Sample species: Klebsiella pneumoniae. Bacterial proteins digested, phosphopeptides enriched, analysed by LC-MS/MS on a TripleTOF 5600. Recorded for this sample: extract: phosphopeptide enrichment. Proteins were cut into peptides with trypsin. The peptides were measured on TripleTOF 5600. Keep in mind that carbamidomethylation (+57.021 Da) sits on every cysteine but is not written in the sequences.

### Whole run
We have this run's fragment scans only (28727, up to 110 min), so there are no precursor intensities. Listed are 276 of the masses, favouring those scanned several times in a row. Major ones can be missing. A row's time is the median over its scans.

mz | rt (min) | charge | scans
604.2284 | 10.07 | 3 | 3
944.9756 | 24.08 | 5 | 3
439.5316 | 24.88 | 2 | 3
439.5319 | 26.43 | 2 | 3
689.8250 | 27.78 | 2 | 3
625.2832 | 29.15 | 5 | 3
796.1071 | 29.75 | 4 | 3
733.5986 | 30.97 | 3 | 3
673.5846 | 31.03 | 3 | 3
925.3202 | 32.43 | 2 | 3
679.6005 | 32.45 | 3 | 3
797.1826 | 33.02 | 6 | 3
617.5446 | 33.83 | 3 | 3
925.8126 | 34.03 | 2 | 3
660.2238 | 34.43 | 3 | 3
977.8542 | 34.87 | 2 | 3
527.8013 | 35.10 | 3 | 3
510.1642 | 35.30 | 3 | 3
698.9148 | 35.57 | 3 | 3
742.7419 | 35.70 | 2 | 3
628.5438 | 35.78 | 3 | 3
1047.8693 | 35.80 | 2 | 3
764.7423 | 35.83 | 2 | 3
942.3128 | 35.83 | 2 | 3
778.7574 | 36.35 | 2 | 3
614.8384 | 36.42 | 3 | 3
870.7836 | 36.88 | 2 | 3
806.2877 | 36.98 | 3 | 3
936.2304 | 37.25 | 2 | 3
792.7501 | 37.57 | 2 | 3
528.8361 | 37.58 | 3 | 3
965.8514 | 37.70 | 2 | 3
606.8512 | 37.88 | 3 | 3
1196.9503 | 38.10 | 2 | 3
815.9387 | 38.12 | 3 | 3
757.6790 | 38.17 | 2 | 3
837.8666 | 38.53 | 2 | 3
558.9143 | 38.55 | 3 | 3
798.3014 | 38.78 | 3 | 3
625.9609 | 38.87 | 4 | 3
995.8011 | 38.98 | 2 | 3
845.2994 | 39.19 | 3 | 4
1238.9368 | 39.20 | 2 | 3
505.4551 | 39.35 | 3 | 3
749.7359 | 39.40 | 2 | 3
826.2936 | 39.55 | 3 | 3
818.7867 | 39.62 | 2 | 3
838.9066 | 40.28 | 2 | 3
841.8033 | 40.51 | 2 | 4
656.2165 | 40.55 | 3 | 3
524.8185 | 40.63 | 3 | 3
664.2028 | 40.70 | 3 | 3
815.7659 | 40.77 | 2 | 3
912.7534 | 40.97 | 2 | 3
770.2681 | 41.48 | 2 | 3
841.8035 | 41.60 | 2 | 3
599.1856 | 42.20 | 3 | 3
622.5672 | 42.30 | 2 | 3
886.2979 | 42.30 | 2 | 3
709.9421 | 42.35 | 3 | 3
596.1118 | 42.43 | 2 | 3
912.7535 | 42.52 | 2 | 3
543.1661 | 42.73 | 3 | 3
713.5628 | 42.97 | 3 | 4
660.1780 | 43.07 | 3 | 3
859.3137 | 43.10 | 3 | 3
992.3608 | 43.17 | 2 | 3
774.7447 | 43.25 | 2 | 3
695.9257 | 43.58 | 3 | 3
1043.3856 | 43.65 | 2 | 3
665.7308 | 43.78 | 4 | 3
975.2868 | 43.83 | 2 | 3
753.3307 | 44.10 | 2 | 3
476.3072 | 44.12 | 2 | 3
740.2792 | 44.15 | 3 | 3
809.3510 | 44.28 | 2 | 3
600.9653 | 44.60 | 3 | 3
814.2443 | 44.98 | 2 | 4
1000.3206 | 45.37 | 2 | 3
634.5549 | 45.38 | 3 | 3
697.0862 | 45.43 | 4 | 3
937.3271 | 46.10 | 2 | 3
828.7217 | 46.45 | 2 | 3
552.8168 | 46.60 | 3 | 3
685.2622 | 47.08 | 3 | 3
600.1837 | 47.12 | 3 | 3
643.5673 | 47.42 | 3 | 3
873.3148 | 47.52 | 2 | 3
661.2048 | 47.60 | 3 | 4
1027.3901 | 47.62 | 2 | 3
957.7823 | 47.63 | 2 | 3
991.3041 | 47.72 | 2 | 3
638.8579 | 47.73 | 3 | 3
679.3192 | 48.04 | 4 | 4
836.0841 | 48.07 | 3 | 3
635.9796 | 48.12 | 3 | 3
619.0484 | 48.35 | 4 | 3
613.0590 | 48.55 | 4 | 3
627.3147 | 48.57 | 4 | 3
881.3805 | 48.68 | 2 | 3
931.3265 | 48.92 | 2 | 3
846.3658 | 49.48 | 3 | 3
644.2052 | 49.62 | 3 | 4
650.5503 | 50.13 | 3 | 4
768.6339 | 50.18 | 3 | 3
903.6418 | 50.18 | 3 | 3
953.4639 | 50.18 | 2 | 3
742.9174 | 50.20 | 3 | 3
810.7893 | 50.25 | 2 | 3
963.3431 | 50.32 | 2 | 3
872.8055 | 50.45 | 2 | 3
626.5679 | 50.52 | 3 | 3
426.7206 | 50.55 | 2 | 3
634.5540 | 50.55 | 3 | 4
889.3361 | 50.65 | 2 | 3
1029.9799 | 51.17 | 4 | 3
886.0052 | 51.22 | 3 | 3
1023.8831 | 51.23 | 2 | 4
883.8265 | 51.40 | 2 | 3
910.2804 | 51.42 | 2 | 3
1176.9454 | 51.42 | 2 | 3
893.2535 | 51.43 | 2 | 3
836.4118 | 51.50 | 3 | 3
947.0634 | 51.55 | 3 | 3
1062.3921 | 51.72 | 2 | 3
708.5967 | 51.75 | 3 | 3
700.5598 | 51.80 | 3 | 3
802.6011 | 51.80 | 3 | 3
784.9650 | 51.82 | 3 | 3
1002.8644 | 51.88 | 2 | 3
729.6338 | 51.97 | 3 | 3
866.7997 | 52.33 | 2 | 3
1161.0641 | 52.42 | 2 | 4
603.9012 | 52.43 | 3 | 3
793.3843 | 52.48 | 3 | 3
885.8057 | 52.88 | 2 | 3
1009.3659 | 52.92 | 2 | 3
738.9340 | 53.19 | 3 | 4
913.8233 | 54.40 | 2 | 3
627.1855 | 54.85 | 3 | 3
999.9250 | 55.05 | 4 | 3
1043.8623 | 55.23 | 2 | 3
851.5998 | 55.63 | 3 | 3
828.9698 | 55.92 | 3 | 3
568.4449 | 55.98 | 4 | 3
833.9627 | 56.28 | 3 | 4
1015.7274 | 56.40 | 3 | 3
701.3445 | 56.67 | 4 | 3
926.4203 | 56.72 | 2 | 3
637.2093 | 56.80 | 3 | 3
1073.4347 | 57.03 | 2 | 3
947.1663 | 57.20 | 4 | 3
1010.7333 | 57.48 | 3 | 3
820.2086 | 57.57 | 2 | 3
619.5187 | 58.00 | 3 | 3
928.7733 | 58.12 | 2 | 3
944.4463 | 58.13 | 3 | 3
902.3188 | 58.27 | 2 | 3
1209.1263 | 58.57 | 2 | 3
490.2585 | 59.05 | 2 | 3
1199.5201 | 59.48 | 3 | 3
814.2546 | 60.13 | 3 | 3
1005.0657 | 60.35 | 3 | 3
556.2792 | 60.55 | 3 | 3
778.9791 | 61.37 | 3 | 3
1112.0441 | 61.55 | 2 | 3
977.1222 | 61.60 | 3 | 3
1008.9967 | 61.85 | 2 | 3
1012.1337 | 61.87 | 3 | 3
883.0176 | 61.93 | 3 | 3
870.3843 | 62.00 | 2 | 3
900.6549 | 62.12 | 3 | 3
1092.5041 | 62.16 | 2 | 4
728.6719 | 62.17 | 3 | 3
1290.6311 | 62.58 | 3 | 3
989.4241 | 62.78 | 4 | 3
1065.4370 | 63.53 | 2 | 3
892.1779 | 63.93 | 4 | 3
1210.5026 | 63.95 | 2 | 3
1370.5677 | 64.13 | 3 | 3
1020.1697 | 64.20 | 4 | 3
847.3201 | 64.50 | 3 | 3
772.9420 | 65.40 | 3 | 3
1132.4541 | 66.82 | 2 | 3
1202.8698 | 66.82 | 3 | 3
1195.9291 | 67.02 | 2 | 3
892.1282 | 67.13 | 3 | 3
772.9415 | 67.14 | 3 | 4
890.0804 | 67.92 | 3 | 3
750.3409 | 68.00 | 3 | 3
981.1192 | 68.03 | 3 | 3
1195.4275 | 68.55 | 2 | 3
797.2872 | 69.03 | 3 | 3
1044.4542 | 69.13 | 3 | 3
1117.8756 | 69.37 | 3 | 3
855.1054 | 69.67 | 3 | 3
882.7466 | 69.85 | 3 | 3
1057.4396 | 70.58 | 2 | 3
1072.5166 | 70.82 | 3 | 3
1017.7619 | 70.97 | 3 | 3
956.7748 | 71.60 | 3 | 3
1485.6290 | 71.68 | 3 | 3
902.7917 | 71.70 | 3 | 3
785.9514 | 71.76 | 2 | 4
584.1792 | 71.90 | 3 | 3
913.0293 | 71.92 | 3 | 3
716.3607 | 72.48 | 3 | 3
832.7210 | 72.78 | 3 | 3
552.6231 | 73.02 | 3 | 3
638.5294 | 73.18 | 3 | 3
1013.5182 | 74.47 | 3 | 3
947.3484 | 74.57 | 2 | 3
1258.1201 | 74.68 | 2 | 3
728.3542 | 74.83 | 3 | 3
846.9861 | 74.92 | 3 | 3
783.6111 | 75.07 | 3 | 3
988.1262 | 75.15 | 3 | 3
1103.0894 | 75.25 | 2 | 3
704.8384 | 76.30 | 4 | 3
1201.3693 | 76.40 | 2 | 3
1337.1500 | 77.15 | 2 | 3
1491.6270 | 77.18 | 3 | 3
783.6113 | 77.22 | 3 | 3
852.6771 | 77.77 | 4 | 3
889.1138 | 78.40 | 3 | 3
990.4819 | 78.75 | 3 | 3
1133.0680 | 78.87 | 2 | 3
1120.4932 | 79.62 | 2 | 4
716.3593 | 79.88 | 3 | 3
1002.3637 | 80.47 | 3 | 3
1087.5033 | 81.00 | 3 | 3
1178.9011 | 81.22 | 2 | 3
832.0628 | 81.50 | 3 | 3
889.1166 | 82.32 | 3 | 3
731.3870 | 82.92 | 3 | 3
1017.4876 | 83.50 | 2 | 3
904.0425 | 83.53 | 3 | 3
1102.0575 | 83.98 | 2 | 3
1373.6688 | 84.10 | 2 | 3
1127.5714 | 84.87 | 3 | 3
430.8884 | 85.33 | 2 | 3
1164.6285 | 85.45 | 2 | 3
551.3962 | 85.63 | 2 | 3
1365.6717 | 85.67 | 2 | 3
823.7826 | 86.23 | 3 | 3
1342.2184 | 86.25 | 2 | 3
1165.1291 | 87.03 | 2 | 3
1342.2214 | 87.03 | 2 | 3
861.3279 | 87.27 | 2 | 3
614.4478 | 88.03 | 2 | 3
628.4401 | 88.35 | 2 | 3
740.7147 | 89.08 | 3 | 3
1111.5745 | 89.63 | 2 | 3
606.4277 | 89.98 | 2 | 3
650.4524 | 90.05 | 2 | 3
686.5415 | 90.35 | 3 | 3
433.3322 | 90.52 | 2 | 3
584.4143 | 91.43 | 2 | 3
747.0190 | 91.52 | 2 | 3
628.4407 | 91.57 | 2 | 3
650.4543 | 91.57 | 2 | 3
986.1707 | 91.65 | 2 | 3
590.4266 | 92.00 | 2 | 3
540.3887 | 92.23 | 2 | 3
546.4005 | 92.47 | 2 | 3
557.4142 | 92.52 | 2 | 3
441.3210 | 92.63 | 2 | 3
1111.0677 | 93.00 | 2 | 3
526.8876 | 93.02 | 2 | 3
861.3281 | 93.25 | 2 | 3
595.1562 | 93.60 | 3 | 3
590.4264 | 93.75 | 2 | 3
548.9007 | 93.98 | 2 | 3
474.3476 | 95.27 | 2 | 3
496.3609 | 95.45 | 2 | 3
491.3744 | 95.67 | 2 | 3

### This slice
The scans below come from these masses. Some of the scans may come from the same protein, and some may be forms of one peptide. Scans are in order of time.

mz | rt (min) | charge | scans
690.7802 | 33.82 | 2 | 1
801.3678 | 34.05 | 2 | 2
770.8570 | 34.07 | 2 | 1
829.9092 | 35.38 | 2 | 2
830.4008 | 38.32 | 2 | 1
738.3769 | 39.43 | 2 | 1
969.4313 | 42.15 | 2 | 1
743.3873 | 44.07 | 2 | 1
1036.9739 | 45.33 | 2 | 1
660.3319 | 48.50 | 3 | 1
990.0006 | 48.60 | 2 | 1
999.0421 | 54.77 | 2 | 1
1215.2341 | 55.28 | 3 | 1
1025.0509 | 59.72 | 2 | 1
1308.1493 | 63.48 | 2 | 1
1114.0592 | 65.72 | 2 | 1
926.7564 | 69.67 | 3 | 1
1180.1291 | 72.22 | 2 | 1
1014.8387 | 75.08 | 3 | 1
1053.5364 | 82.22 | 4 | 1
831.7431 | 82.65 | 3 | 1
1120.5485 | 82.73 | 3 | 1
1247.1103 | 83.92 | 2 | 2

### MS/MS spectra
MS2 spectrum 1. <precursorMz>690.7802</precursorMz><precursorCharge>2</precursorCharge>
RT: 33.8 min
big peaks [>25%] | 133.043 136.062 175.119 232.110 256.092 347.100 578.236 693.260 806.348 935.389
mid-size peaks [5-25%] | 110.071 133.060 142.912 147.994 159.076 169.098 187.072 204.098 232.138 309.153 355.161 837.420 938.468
Candidates:
  ADCVEIDGCEGR [almost certain]
Source protein: Putative selenium delivery protein YdfZ (ydfZ, A0A3P2EJC1)
Peaks accounted for: 133.04 immonium C(cam), 159.08 a2, 175.12 y1, 187.07 b2, 232.14 y2, 347.10 b3, 578.24 y5, 693.26 y6, 806.35 y7, 935.39 y8

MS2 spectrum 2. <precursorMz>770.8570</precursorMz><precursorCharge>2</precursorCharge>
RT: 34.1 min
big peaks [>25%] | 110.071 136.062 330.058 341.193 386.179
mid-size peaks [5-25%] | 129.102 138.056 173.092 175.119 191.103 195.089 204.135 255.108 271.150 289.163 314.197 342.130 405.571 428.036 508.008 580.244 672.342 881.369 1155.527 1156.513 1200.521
Candidates:
  RNN(deam)GHWDFTAHGK [more likely than not]
Source protein: Tellurium resistance protein TerD (A0A8B0SUU9), if the peptide is right
Peaks accounted for: 110.07 immonium H, 129.10 y1-H2O, 173.09 int TA, 195.09 int GH, 204.14 y2, 271.15 b2, 341.19 y3, 386.18 b3, 881.37 b7, 1155.53 y10, 1200.52 b10

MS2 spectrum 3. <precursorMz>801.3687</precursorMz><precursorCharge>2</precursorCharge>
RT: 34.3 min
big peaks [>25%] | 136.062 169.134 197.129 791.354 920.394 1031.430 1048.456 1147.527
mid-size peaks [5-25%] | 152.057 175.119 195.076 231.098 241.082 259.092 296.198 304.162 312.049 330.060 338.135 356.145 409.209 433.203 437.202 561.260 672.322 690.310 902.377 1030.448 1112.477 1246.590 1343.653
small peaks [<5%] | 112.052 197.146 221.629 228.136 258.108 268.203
Candidates:
  EEPVVQETEQEER [almost certain]
Source protein: Ribonuclease E (rne, A0A483RWA9)
Peaks accounted for: 169.13 int PV-CO, 175.12 y1, 197.13 int PV, 228.14 int VQ, 231.10 a2, 241.08 b2-H2O, 258.11 int QE, 259.09 b2, 296.20 int PVV, 304.16 y2, 338.14 b3-H2O, 356.15 b3, 433.20 y3, 437.20 b4-H2O, 561.26 y4, 672.32 y11 2+, 690.31 y5, 791.35 y6, 902.38 y7-H2O, 920.39 y7, 1030.45 y8-H2O, 1031.43 y8-NH3, 1048.46 y8, 1147.53 y9, 1246.59 y10, 1343.65 y11

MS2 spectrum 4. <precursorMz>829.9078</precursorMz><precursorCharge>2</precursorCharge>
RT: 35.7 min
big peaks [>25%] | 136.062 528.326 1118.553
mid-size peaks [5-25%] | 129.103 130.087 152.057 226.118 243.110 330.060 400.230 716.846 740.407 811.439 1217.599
Candidates:
  NGAQAVCFAPDKPQR [almost certain]
Source protein: Glyoxalase (elbB, A0A378B3S0)
Peaks accounted for: 226.12 int PQ, 243.11 b3, 400.23 y3, 528.33 y4, 740.41 y6, 811.44 y7, 1118.55 y9, 1217.60 y10

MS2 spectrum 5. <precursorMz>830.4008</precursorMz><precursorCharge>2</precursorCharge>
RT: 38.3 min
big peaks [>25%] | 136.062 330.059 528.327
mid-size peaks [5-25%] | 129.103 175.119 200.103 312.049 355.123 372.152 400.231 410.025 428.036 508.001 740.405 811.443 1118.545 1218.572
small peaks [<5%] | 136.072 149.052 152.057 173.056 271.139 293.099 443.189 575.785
Relative to scan 4, the neutral mass is about 0.99 Da heavier. Shared peaks include that scan's y3, y4, y6, y7 and y9.
Candidates:
  N(deam)GAQAVCFAPDKPQR [highly likely]
Source protein: Glyoxalase (elbB, A0A378B3S0)
Peaks accounted for: 173.06 b2, 175.12 y1, 271.14 int AQA, 355.12 b4-NH3, 372.15 b4, 400.23 y3, 443.19 b5, 528.33 y4, 740.41 y6, 811.44 y7, 1118.55 y9

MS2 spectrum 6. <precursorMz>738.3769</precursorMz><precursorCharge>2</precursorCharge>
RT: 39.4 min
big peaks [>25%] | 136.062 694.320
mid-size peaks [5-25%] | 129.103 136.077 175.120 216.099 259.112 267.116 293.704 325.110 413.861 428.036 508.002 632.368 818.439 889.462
Candidates:
  TNGSLNAGEATTALR [highly likely]
Source protein: Penicillin-binding protein activator LpoB (lpoB, A6T7G4)
Peaks accounted for: 175.12 y1, 216.10 b2, 632.37 y6, 818.44 y8

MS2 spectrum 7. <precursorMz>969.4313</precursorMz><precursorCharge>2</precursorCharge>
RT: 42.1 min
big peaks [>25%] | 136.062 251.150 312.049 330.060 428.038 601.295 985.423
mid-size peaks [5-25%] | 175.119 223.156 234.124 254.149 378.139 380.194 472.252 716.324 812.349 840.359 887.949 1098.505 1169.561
Candidates:
  LHEEEMALPGDDEPAER [almost certain]
Source protein: Ribonuclease E (rne, A0A483RWA9)
Peaks accounted for: 175.12 y1, 223.16 a2, 251.15 b2, 380.19 b3, 472.25 y4, 601.30 y5, 716.32 y6, 840.36 b7, 985.42 y9, 1098.51 y10

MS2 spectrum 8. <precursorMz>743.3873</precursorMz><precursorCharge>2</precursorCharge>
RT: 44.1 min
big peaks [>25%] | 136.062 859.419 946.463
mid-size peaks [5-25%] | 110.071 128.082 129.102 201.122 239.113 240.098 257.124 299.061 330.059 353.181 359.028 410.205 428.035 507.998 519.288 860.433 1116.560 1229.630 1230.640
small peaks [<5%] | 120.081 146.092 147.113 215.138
Candidates:
  QQLGLSPQDSLGSR [highly likely]
Source protein: Penicillin-binding protein activator LpoB (lpoB, A6T7G4)
Peaks accounted for: 201.12 int LS, 239.11 b2-H2O, 240.10 b2-NH3, 257.12 b2, 353.18 b3-NH3, 410.21 b4-NH3, 519.29 y5, 859.42 y8, 946.46 y9, 1116.56 y11, 1229.63 y12, 1230.64 y12 isotope

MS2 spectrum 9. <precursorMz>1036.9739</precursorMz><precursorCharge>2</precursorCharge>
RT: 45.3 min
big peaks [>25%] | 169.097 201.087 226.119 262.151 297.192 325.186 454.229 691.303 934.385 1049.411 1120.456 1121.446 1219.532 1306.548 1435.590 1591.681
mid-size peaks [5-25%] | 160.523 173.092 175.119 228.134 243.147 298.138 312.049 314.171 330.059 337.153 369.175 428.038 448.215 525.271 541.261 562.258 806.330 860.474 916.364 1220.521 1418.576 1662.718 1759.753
Candidates:
  AELPAGVESVADQDENGESR [almost certain]
Source protein: Ribonuclease E (rne, A0A483RWA9)
Peaks accounted for: 169.10 int PA, 173.09 a2, 175.12 y1, 201.09 b2, 226.12 int PAG, 228.13 int AGV, 262.15 y2, 314.17 b3, 325.19 int PAGV, 448.22 y4, 454.23 int PAGVE, 541.26 int PAGVES, 562.26 y5, 691.30 y6, 806.33 y7, 934.39 y8, 1049.41 y9, 1120.46 y10, 1306.55 y12, 1418.58 y13-NH3, 1435.59 y13, 1591.68 y15, 1662.72 y16

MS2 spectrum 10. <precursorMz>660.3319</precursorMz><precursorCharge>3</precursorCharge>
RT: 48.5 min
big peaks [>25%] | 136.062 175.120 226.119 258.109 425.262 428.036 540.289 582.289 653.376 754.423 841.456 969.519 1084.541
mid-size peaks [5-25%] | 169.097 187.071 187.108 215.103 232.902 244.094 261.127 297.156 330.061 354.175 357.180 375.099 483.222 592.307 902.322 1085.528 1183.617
Candidates:
  VDPQAGEVVDQSTLDHLR [almost certain]
Source protein: Quinone reductase (azr, A0ABD7NU11)
Peaks accounted for: 175.12 y1, 187.07 int GE, 187.11 a2, 215.10 b2, 226.12 int PQ, 244.09 int DQ, 258.11 int AGE, 297.16 int PQA, 357.18 int AGEV, 425.26 y3, 483.22 int PQAGE, 540.29 y4, 582.29 int PQAGEV, 592.31 y10 2+, 653.38 y5, 754.42 y6, 841.46 y7, 969.52 y8, 1084.54 y9, 1183.62 y10

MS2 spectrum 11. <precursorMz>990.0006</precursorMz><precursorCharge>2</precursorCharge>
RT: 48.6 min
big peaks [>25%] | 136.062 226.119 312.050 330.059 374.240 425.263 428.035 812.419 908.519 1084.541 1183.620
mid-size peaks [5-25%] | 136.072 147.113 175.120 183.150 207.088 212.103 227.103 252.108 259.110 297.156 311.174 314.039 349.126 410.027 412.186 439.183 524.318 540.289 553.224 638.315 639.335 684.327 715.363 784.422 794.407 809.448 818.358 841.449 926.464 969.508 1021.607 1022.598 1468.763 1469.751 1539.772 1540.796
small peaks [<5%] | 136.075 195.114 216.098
Same neutral mass as scan 10, in a different charge state and at about the same time. The peaks in common include scan 10's y1, y3, y4, y7, y8, y9 and y10.
Candidates:
  VDPQAGEVVDQSTLDHLR [almost certain]
Source protein: Quinone reductase (azr, A0ABD7NU11)
Peaks accounted for: 175.12 y1, 425.26 y3, 540.29 y4, 841.45 y7, 969.51 y8, 1084.54 y9, 1183.62 y10, 1468.76 y13, 1539.77 y14

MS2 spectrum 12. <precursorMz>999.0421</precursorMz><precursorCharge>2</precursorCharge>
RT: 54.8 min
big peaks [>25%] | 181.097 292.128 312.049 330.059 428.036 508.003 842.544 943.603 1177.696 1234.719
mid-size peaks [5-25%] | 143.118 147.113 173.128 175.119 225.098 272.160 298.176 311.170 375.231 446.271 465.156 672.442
Candidates:
  YQLTEQGPHTGIIIASLR [almost certain]
Source protein: Tellurium resistance protein TerD (A0A8B0SUU9)
Peaks accounted for: 175.12 y1, 272.16 int TGI, 292.13 b2, 375.23 y3, 446.27 y4, 672.44 y6, 842.54 y8, 943.60 y9, 1177.70 y11, 1234.72 y12

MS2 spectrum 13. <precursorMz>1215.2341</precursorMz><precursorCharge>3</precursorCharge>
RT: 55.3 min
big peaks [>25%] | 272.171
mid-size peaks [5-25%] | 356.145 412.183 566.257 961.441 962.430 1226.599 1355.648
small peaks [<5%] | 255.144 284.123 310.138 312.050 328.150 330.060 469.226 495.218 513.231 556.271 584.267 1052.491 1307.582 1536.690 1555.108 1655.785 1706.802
Candidates:
  TPEGQAPEEIITEQHDDVEAVEPEVSAEQVDPR [about even]
Source protein: Protein GrpE (grpE, A6TCM1), if the peptide is right
Peaks accounted for: 255.14 y2-NH3, 272.17 y2, 284.12 int PEG, 310.14 b3-H2O, 328.15 b3, 356.15 int PEE, 412.18 int PEGQ, 469.23 int PEEI, 495.22 b5-H2O, 513.23 b5, 556.27 y10-H2O 2+, 566.26 b6-H2O, 584.27 b6, 1052.49 b10, 1226.60 y11, 1355.65 y12

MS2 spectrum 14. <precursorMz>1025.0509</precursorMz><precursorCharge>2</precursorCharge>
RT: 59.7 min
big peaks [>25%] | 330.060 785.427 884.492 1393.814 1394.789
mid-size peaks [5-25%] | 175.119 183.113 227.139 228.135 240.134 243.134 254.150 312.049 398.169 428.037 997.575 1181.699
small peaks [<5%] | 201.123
Candidates:
  LEEGINPDALLVPQQGVTR [highly likely]
Source protein: RND family efflux transporter MFP subunit (acrA_1, A0A377ZDH3)
Peaks accounted for: 175.12 y1, 183.11 int VT-H2O, 201.12 int VT, 228.14 int IN, 243.13 b2, 398.17 int NPDA, 785.43 y7, 884.49 y8, 997.58 y9, 1181.70 y11

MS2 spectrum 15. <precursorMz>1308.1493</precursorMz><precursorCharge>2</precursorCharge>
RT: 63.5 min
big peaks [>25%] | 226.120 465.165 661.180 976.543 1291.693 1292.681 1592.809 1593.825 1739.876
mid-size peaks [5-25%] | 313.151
Candidates:
  YPQSGTLEFSDVTVDQTTGSITLR [about even]
Source protein: RND family efflux transporter MFP subunit (acrA_1, A0A377ZDH3), if the peptide is right
Peaks accounted for: 226.12 int PQ, 313.15 int PQS, 976.54 y9, 1291.69 y12, 1592.81 y15, 1739.88 y16

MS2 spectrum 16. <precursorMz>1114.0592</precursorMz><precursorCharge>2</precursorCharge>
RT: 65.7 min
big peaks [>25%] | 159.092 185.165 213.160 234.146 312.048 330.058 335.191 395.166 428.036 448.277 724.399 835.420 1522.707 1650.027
Candidates:
  VLIDEHQLSWDDAWAITSK [highly likely]
Source protein: Alpha-1,4 glucan phosphorylase (malP_5, A0A3S4HAM0)
Peaks accounted for: 159.09 immonium W, 185.17 a2, 213.16 b2, 234.15 y2, 335.19 y3, 395.17 int EHQ, 448.28 y4, 835.42 b7, 1522.71 b13

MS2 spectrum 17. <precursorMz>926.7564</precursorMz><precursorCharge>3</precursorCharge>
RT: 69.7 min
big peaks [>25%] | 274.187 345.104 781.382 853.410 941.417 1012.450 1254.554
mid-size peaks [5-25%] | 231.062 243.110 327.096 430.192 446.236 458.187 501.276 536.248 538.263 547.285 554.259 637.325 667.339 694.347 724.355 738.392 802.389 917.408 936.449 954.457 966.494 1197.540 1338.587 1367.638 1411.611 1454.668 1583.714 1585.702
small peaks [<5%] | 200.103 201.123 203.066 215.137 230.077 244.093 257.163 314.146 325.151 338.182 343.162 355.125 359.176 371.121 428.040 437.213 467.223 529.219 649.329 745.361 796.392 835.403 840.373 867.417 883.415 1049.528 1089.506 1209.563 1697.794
Candidates:
  DDGGLAETVSHIESIGGQACSFTGDVR [almost certain]
Source protein: Short chain dehydrogenase (SAMEA3649733_00032, A0ABD7NGZ2)
Peaks accounted for: 200.10 int QA, 201.12 int TV, 203.07 a2, 230.08 int DGG, 231.06 b2, 243.11 int GGQ, 257.16 y2-NH3, 274.19 y2, 314.15 int GGQA, 327.10 b4-H2O, 338.18 int SHI, 343.16 int DGGL, 345.10 b4, 430.19 a5, 446.24 y4, 458.19 b5, 467.22 int SHIE, 529.22 b6, 547.29 y5, 694.35 y6, 781.38 y7, 840.37 b9-H2O, 941.42 y8, 1012.45 y9, 1197.54 y11, 1254.55 y12, 1367.64 y13, 1454.67 y14, 1583.71 y15

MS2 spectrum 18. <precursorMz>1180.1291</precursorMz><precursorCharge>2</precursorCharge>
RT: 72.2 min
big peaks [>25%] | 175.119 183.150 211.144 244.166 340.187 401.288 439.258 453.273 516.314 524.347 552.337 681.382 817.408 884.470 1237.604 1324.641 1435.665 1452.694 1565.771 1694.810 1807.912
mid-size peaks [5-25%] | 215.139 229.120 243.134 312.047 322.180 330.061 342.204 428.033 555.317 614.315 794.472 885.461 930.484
Candidates:
  IPLEVLEIQSGSYLGEDDIIR [almost certain]
Source protein: mannose-1-phosphate guanylyltransferase (manC1_1, A0A2X1S1S5)
Peaks accounted for: 175.12 y1, 183.15 a2, 211.14 b2, 215.14 int LE-CO, 229.12 int EV, 243.13 int LE, 340.19 int PLE, 342.20 int LEV, 401.29 y3, 439.26 int PLEV, 453.27 b4, 516.31 y4, 524.35 a5, 552.34 b5, 614.32 y5-NH3, 681.38 int PLEVLE, 794.47 b7, 817.41 y7, 930.48 y8, 1237.60 y11, 1324.64 y12, 1435.67 y13-NH3, 1452.69 y13, 1565.77 y14, 1694.81 y15, 1807.91 y16

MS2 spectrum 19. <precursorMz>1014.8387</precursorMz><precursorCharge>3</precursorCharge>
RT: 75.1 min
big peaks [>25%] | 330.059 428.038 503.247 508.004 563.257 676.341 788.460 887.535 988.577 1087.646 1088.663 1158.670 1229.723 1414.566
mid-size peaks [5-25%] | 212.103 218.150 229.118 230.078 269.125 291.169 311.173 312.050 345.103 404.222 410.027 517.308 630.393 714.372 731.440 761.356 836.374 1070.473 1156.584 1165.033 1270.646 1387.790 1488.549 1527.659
Candidates:
  YRNEICSFNDDIQGTAAVTVGTLIAASR [almost certain]
Source protein: NAD-dependent malic enzyme (maeA, A6T9K7)
Peaks accounted for: 229.12 int DI, 230.08 int ND, 345.10 int NDD, 404.22 y4, 517.31 y5, 563.26 b4, 630.39 y6, 676.34 b5, 731.44 y7, 788.46 y8, 836.37 b6, 887.54 y9, 988.58 y10, 1070.47 b8, 1087.65 y11, 1229.72 y13, 1387.79 y15, 1414.57 b11, 1527.66 b12

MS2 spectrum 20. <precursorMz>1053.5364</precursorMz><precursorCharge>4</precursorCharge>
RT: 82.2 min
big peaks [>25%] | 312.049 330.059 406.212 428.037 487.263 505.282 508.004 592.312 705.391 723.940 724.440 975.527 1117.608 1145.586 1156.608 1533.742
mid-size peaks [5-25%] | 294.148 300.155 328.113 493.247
Candidates:
  FGVEVIADTNVPLDPNVHQAIAM(ox)VESDDVAAGNVLSVMQK with an M+2 precursor [about even]
Source protein: a variant or close relative of Protein GrpE (grpE, A6TCM1), if the peptide is right
Peaks accounted for: 300.16 int IAD, 406.21 y3, 505.28 y4, 592.31 y5, 705.39 y6, 975.53 y9, 1117.61 y11, 1145.59 b11, 1533.74 y15

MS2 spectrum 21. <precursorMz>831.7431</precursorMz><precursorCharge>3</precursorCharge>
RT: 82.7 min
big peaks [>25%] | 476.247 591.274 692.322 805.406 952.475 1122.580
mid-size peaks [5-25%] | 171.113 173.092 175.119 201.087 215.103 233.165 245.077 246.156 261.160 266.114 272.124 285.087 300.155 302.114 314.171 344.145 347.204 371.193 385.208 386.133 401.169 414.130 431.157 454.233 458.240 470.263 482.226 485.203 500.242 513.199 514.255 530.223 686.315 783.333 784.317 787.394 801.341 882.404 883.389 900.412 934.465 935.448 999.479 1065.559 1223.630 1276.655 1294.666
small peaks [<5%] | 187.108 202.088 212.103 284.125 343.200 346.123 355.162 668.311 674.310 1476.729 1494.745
Candidates:
  WDEVGVDVVAEATGIFLTDETAR [almost certain]
Source protein: Glyceraldehyde-3-phosphate dehydrogenase (gap, P24164)
Peaks accounted for: 171.11 int VA, 173.09 int AT, 175.12 y1, 187.11 int VD-CO, 201.09 int AE, 202.09 int AE isotope, 215.10 int VD, 233.17 int IF-CO, 245.08 int DE, 246.16 y2, 261.16 int IF, 272.12 int GVD, 300.16 int VAE, 302.11 b2, 314.17 int VDV, 343.20 int ATGI, 344.15 int DEV, 346.12 int TDE, 347.20 y3, 371.19 int VGVD, 385.21 int EVGV, 401.17 int DEVG, 431.16 b3, 458.24 y4-H2O, 476.25 y4, 530.22 b4, 591.27 y5, 668.31 b6-H2O, 674.31 y6-H2O, 686.32 b6, 692.32 y6, 783.33 b7-H2O, 787.39 y7-H2O, 801.34 b7, 805.41 y7, 882.40 b8-H2O, 900.41 b8, 934.47 y8-H2O, 935.45 y8-NH3, 952.48 y8, 999.48 b9, 1065.56 y9, 1122.58 y10, 1223.63 y11, 1276.66 y12-H2O, 1294.67 y12, 1476.73 y14-H2O, 1494.75 y14

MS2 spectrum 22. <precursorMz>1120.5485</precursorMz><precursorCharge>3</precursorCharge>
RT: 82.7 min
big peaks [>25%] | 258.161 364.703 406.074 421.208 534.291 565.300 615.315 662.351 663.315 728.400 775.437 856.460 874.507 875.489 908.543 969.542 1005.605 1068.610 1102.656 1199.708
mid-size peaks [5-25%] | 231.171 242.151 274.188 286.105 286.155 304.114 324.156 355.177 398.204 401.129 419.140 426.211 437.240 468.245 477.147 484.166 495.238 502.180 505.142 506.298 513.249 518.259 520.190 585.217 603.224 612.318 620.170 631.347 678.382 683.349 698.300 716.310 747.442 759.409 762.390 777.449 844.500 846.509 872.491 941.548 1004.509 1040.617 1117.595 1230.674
Candidates:
  WVS(ph)ASVASGSSSAGITTDSDTLPPPPPEIQLVL [less likely]
  WVSAS(ph)VASGSSSAGITTDSDTLPPPPPEIQLVL [less likely]
  WVSASVASGSSSAGITTDS(ph)DTLPPPPPEIQLVL [less likely]
  WVSASVASGSSS(ph)AGITTDSDTLPPPPPEIQLVL [less likely]
Source protein: VWA domain-containing protein (DW286_20830, A0A367U4S1), if the peptide is right
Peaks accounted for (first sequence): 231.17 y2, 258.16 a2, 286.16 b2, 355.18 b3-H3PO4, 426.21 b4-H3PO4, 513.25 b5-H3PO4, 612.32 b6-H3PO4, 683.35 b7-H3PO4, 908.54 y8, 1005.61 y9, 1102.66 y10, 1199.71 y11

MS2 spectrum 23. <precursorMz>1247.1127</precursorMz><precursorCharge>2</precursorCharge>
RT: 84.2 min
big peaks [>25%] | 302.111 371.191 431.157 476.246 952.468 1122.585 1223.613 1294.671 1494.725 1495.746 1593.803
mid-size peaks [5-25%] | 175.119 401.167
The same neutral mass as scan 21, at another charge, but 2 min later. Recurring here: scan 21's b3, y1, y4, y8, y10, y11, y12 and y14.
Candidates:
  WDEVGVDVVAEATGIFLTDETAR [highly likely]
Source protein: Glyceraldehyde-3-phosphate dehydrogenase (gap, P24164)
Peaks accounted for: 175.12 y1, 302.11 b2, 371.19 int VGVD, 401.17 int DEVG, 431.16 b3, 476.25 y4, 952.47 y8, 1122.59 y10, 1223.61 y11, 1294.67 y12, 1494.73 y14, 1593.80 y15

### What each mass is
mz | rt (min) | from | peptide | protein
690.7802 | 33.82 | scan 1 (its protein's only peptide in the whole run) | ADCVEIDGCEGR | ydfZ (rests on one peptide)
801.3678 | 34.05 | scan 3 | EEPVVQETEQEER | rne
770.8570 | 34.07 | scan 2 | RNN(deam)GHWDFTAHGK (uncertain) | Tellurium resistance protein TerD (A0A8B0SUU9), if the peptide is right
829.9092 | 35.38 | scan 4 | NGAQAVCFAPDKPQR | elbB
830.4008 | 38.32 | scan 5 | N(deam)GAQAVCFAPDKPQR | elbB
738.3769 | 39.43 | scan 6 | TNGSLNAGEATTALR | lpoB
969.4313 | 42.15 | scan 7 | LHEEEMALPGDDEPAER | rne
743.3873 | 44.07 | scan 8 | QQLGLSPQDSLGSR | lpoB
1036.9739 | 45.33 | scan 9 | AELPAGVESVADQDENGESR | rne
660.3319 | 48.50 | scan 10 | VDPQAGEVVDQSTLDHLR | azr
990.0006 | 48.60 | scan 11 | VDPQAGEVVDQSTLDHLR | azr
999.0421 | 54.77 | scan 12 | YQLTEQGPHTGIIIASLR | Tellurium resistance protein TerD (A0A8B0SUU9)
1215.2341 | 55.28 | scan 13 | TPEGQAPEEIITEQHDDVEAVEPEVSAEQVDPR (uncertain) | grpE, if the peptide is right
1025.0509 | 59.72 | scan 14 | LEEGINPDALLVPQQGVTR | RND family efflux transporter MFP subunit (A0A377ZDH3)
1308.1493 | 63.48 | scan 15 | YPQSGTLEFSDVTVDQTTGSITLR (uncertain) | RND family efflux transporter MFP subunit (A0A377ZDH3), if the peptide is right
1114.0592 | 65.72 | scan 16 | VLIDEHQLSWDDAWAITSK | Alpha-1,4 glucan phosphorylase (A0A3S4HAM0)
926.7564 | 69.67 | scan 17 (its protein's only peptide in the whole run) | DDGGLAETVSHIESIGGQACSFTGDVR | Short chain dehydrogenase (A0ABD7NGZ2) (rests on one peptide)
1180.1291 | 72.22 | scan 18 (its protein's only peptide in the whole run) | IPLEVLEIQSGSYLGEDDIIR | mannose-1-phosphate guanylyltransferase (A0A2X1S1S5) (rests on one peptide)
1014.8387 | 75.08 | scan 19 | YRNEICSFNDDIQGTAAVTVGTLIAASR | maeA
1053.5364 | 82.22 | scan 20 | FGVEVIADTNVPLDPNVHQAIAM(ox)VESDDVAAGNVLSVMQK with an M+2 precursor (uncertain) | a variant or close relative of grpE, if the peptide is right
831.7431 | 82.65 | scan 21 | WDEVGVDVVAEATGIFLTDETAR | gap
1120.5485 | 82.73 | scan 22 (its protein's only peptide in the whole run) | WVS(ph)ASVASGSSSAGITTDSDTLPPPPPEIQLVL (only a guess) | VWA domain-containing protein (A0A367U4S1), if the peptide is right (rests on one peptide)
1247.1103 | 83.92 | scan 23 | WDEVGVDVVAEATGIFLTDETAR | gap

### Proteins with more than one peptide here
- Scans 3, 7 and 9: 3 peptides of Ribonuclease E (rne, A0A483RWA9). These scans cover residues 505-521, 716-728 and 776-795 of its 1082 residues.
- Scans 6 and 8: 2 peptides of Penicillin-binding protein activator LpoB (lpoB, A6T7G4). These scans cover residues 114-128 and 150-163 of its 215 residues.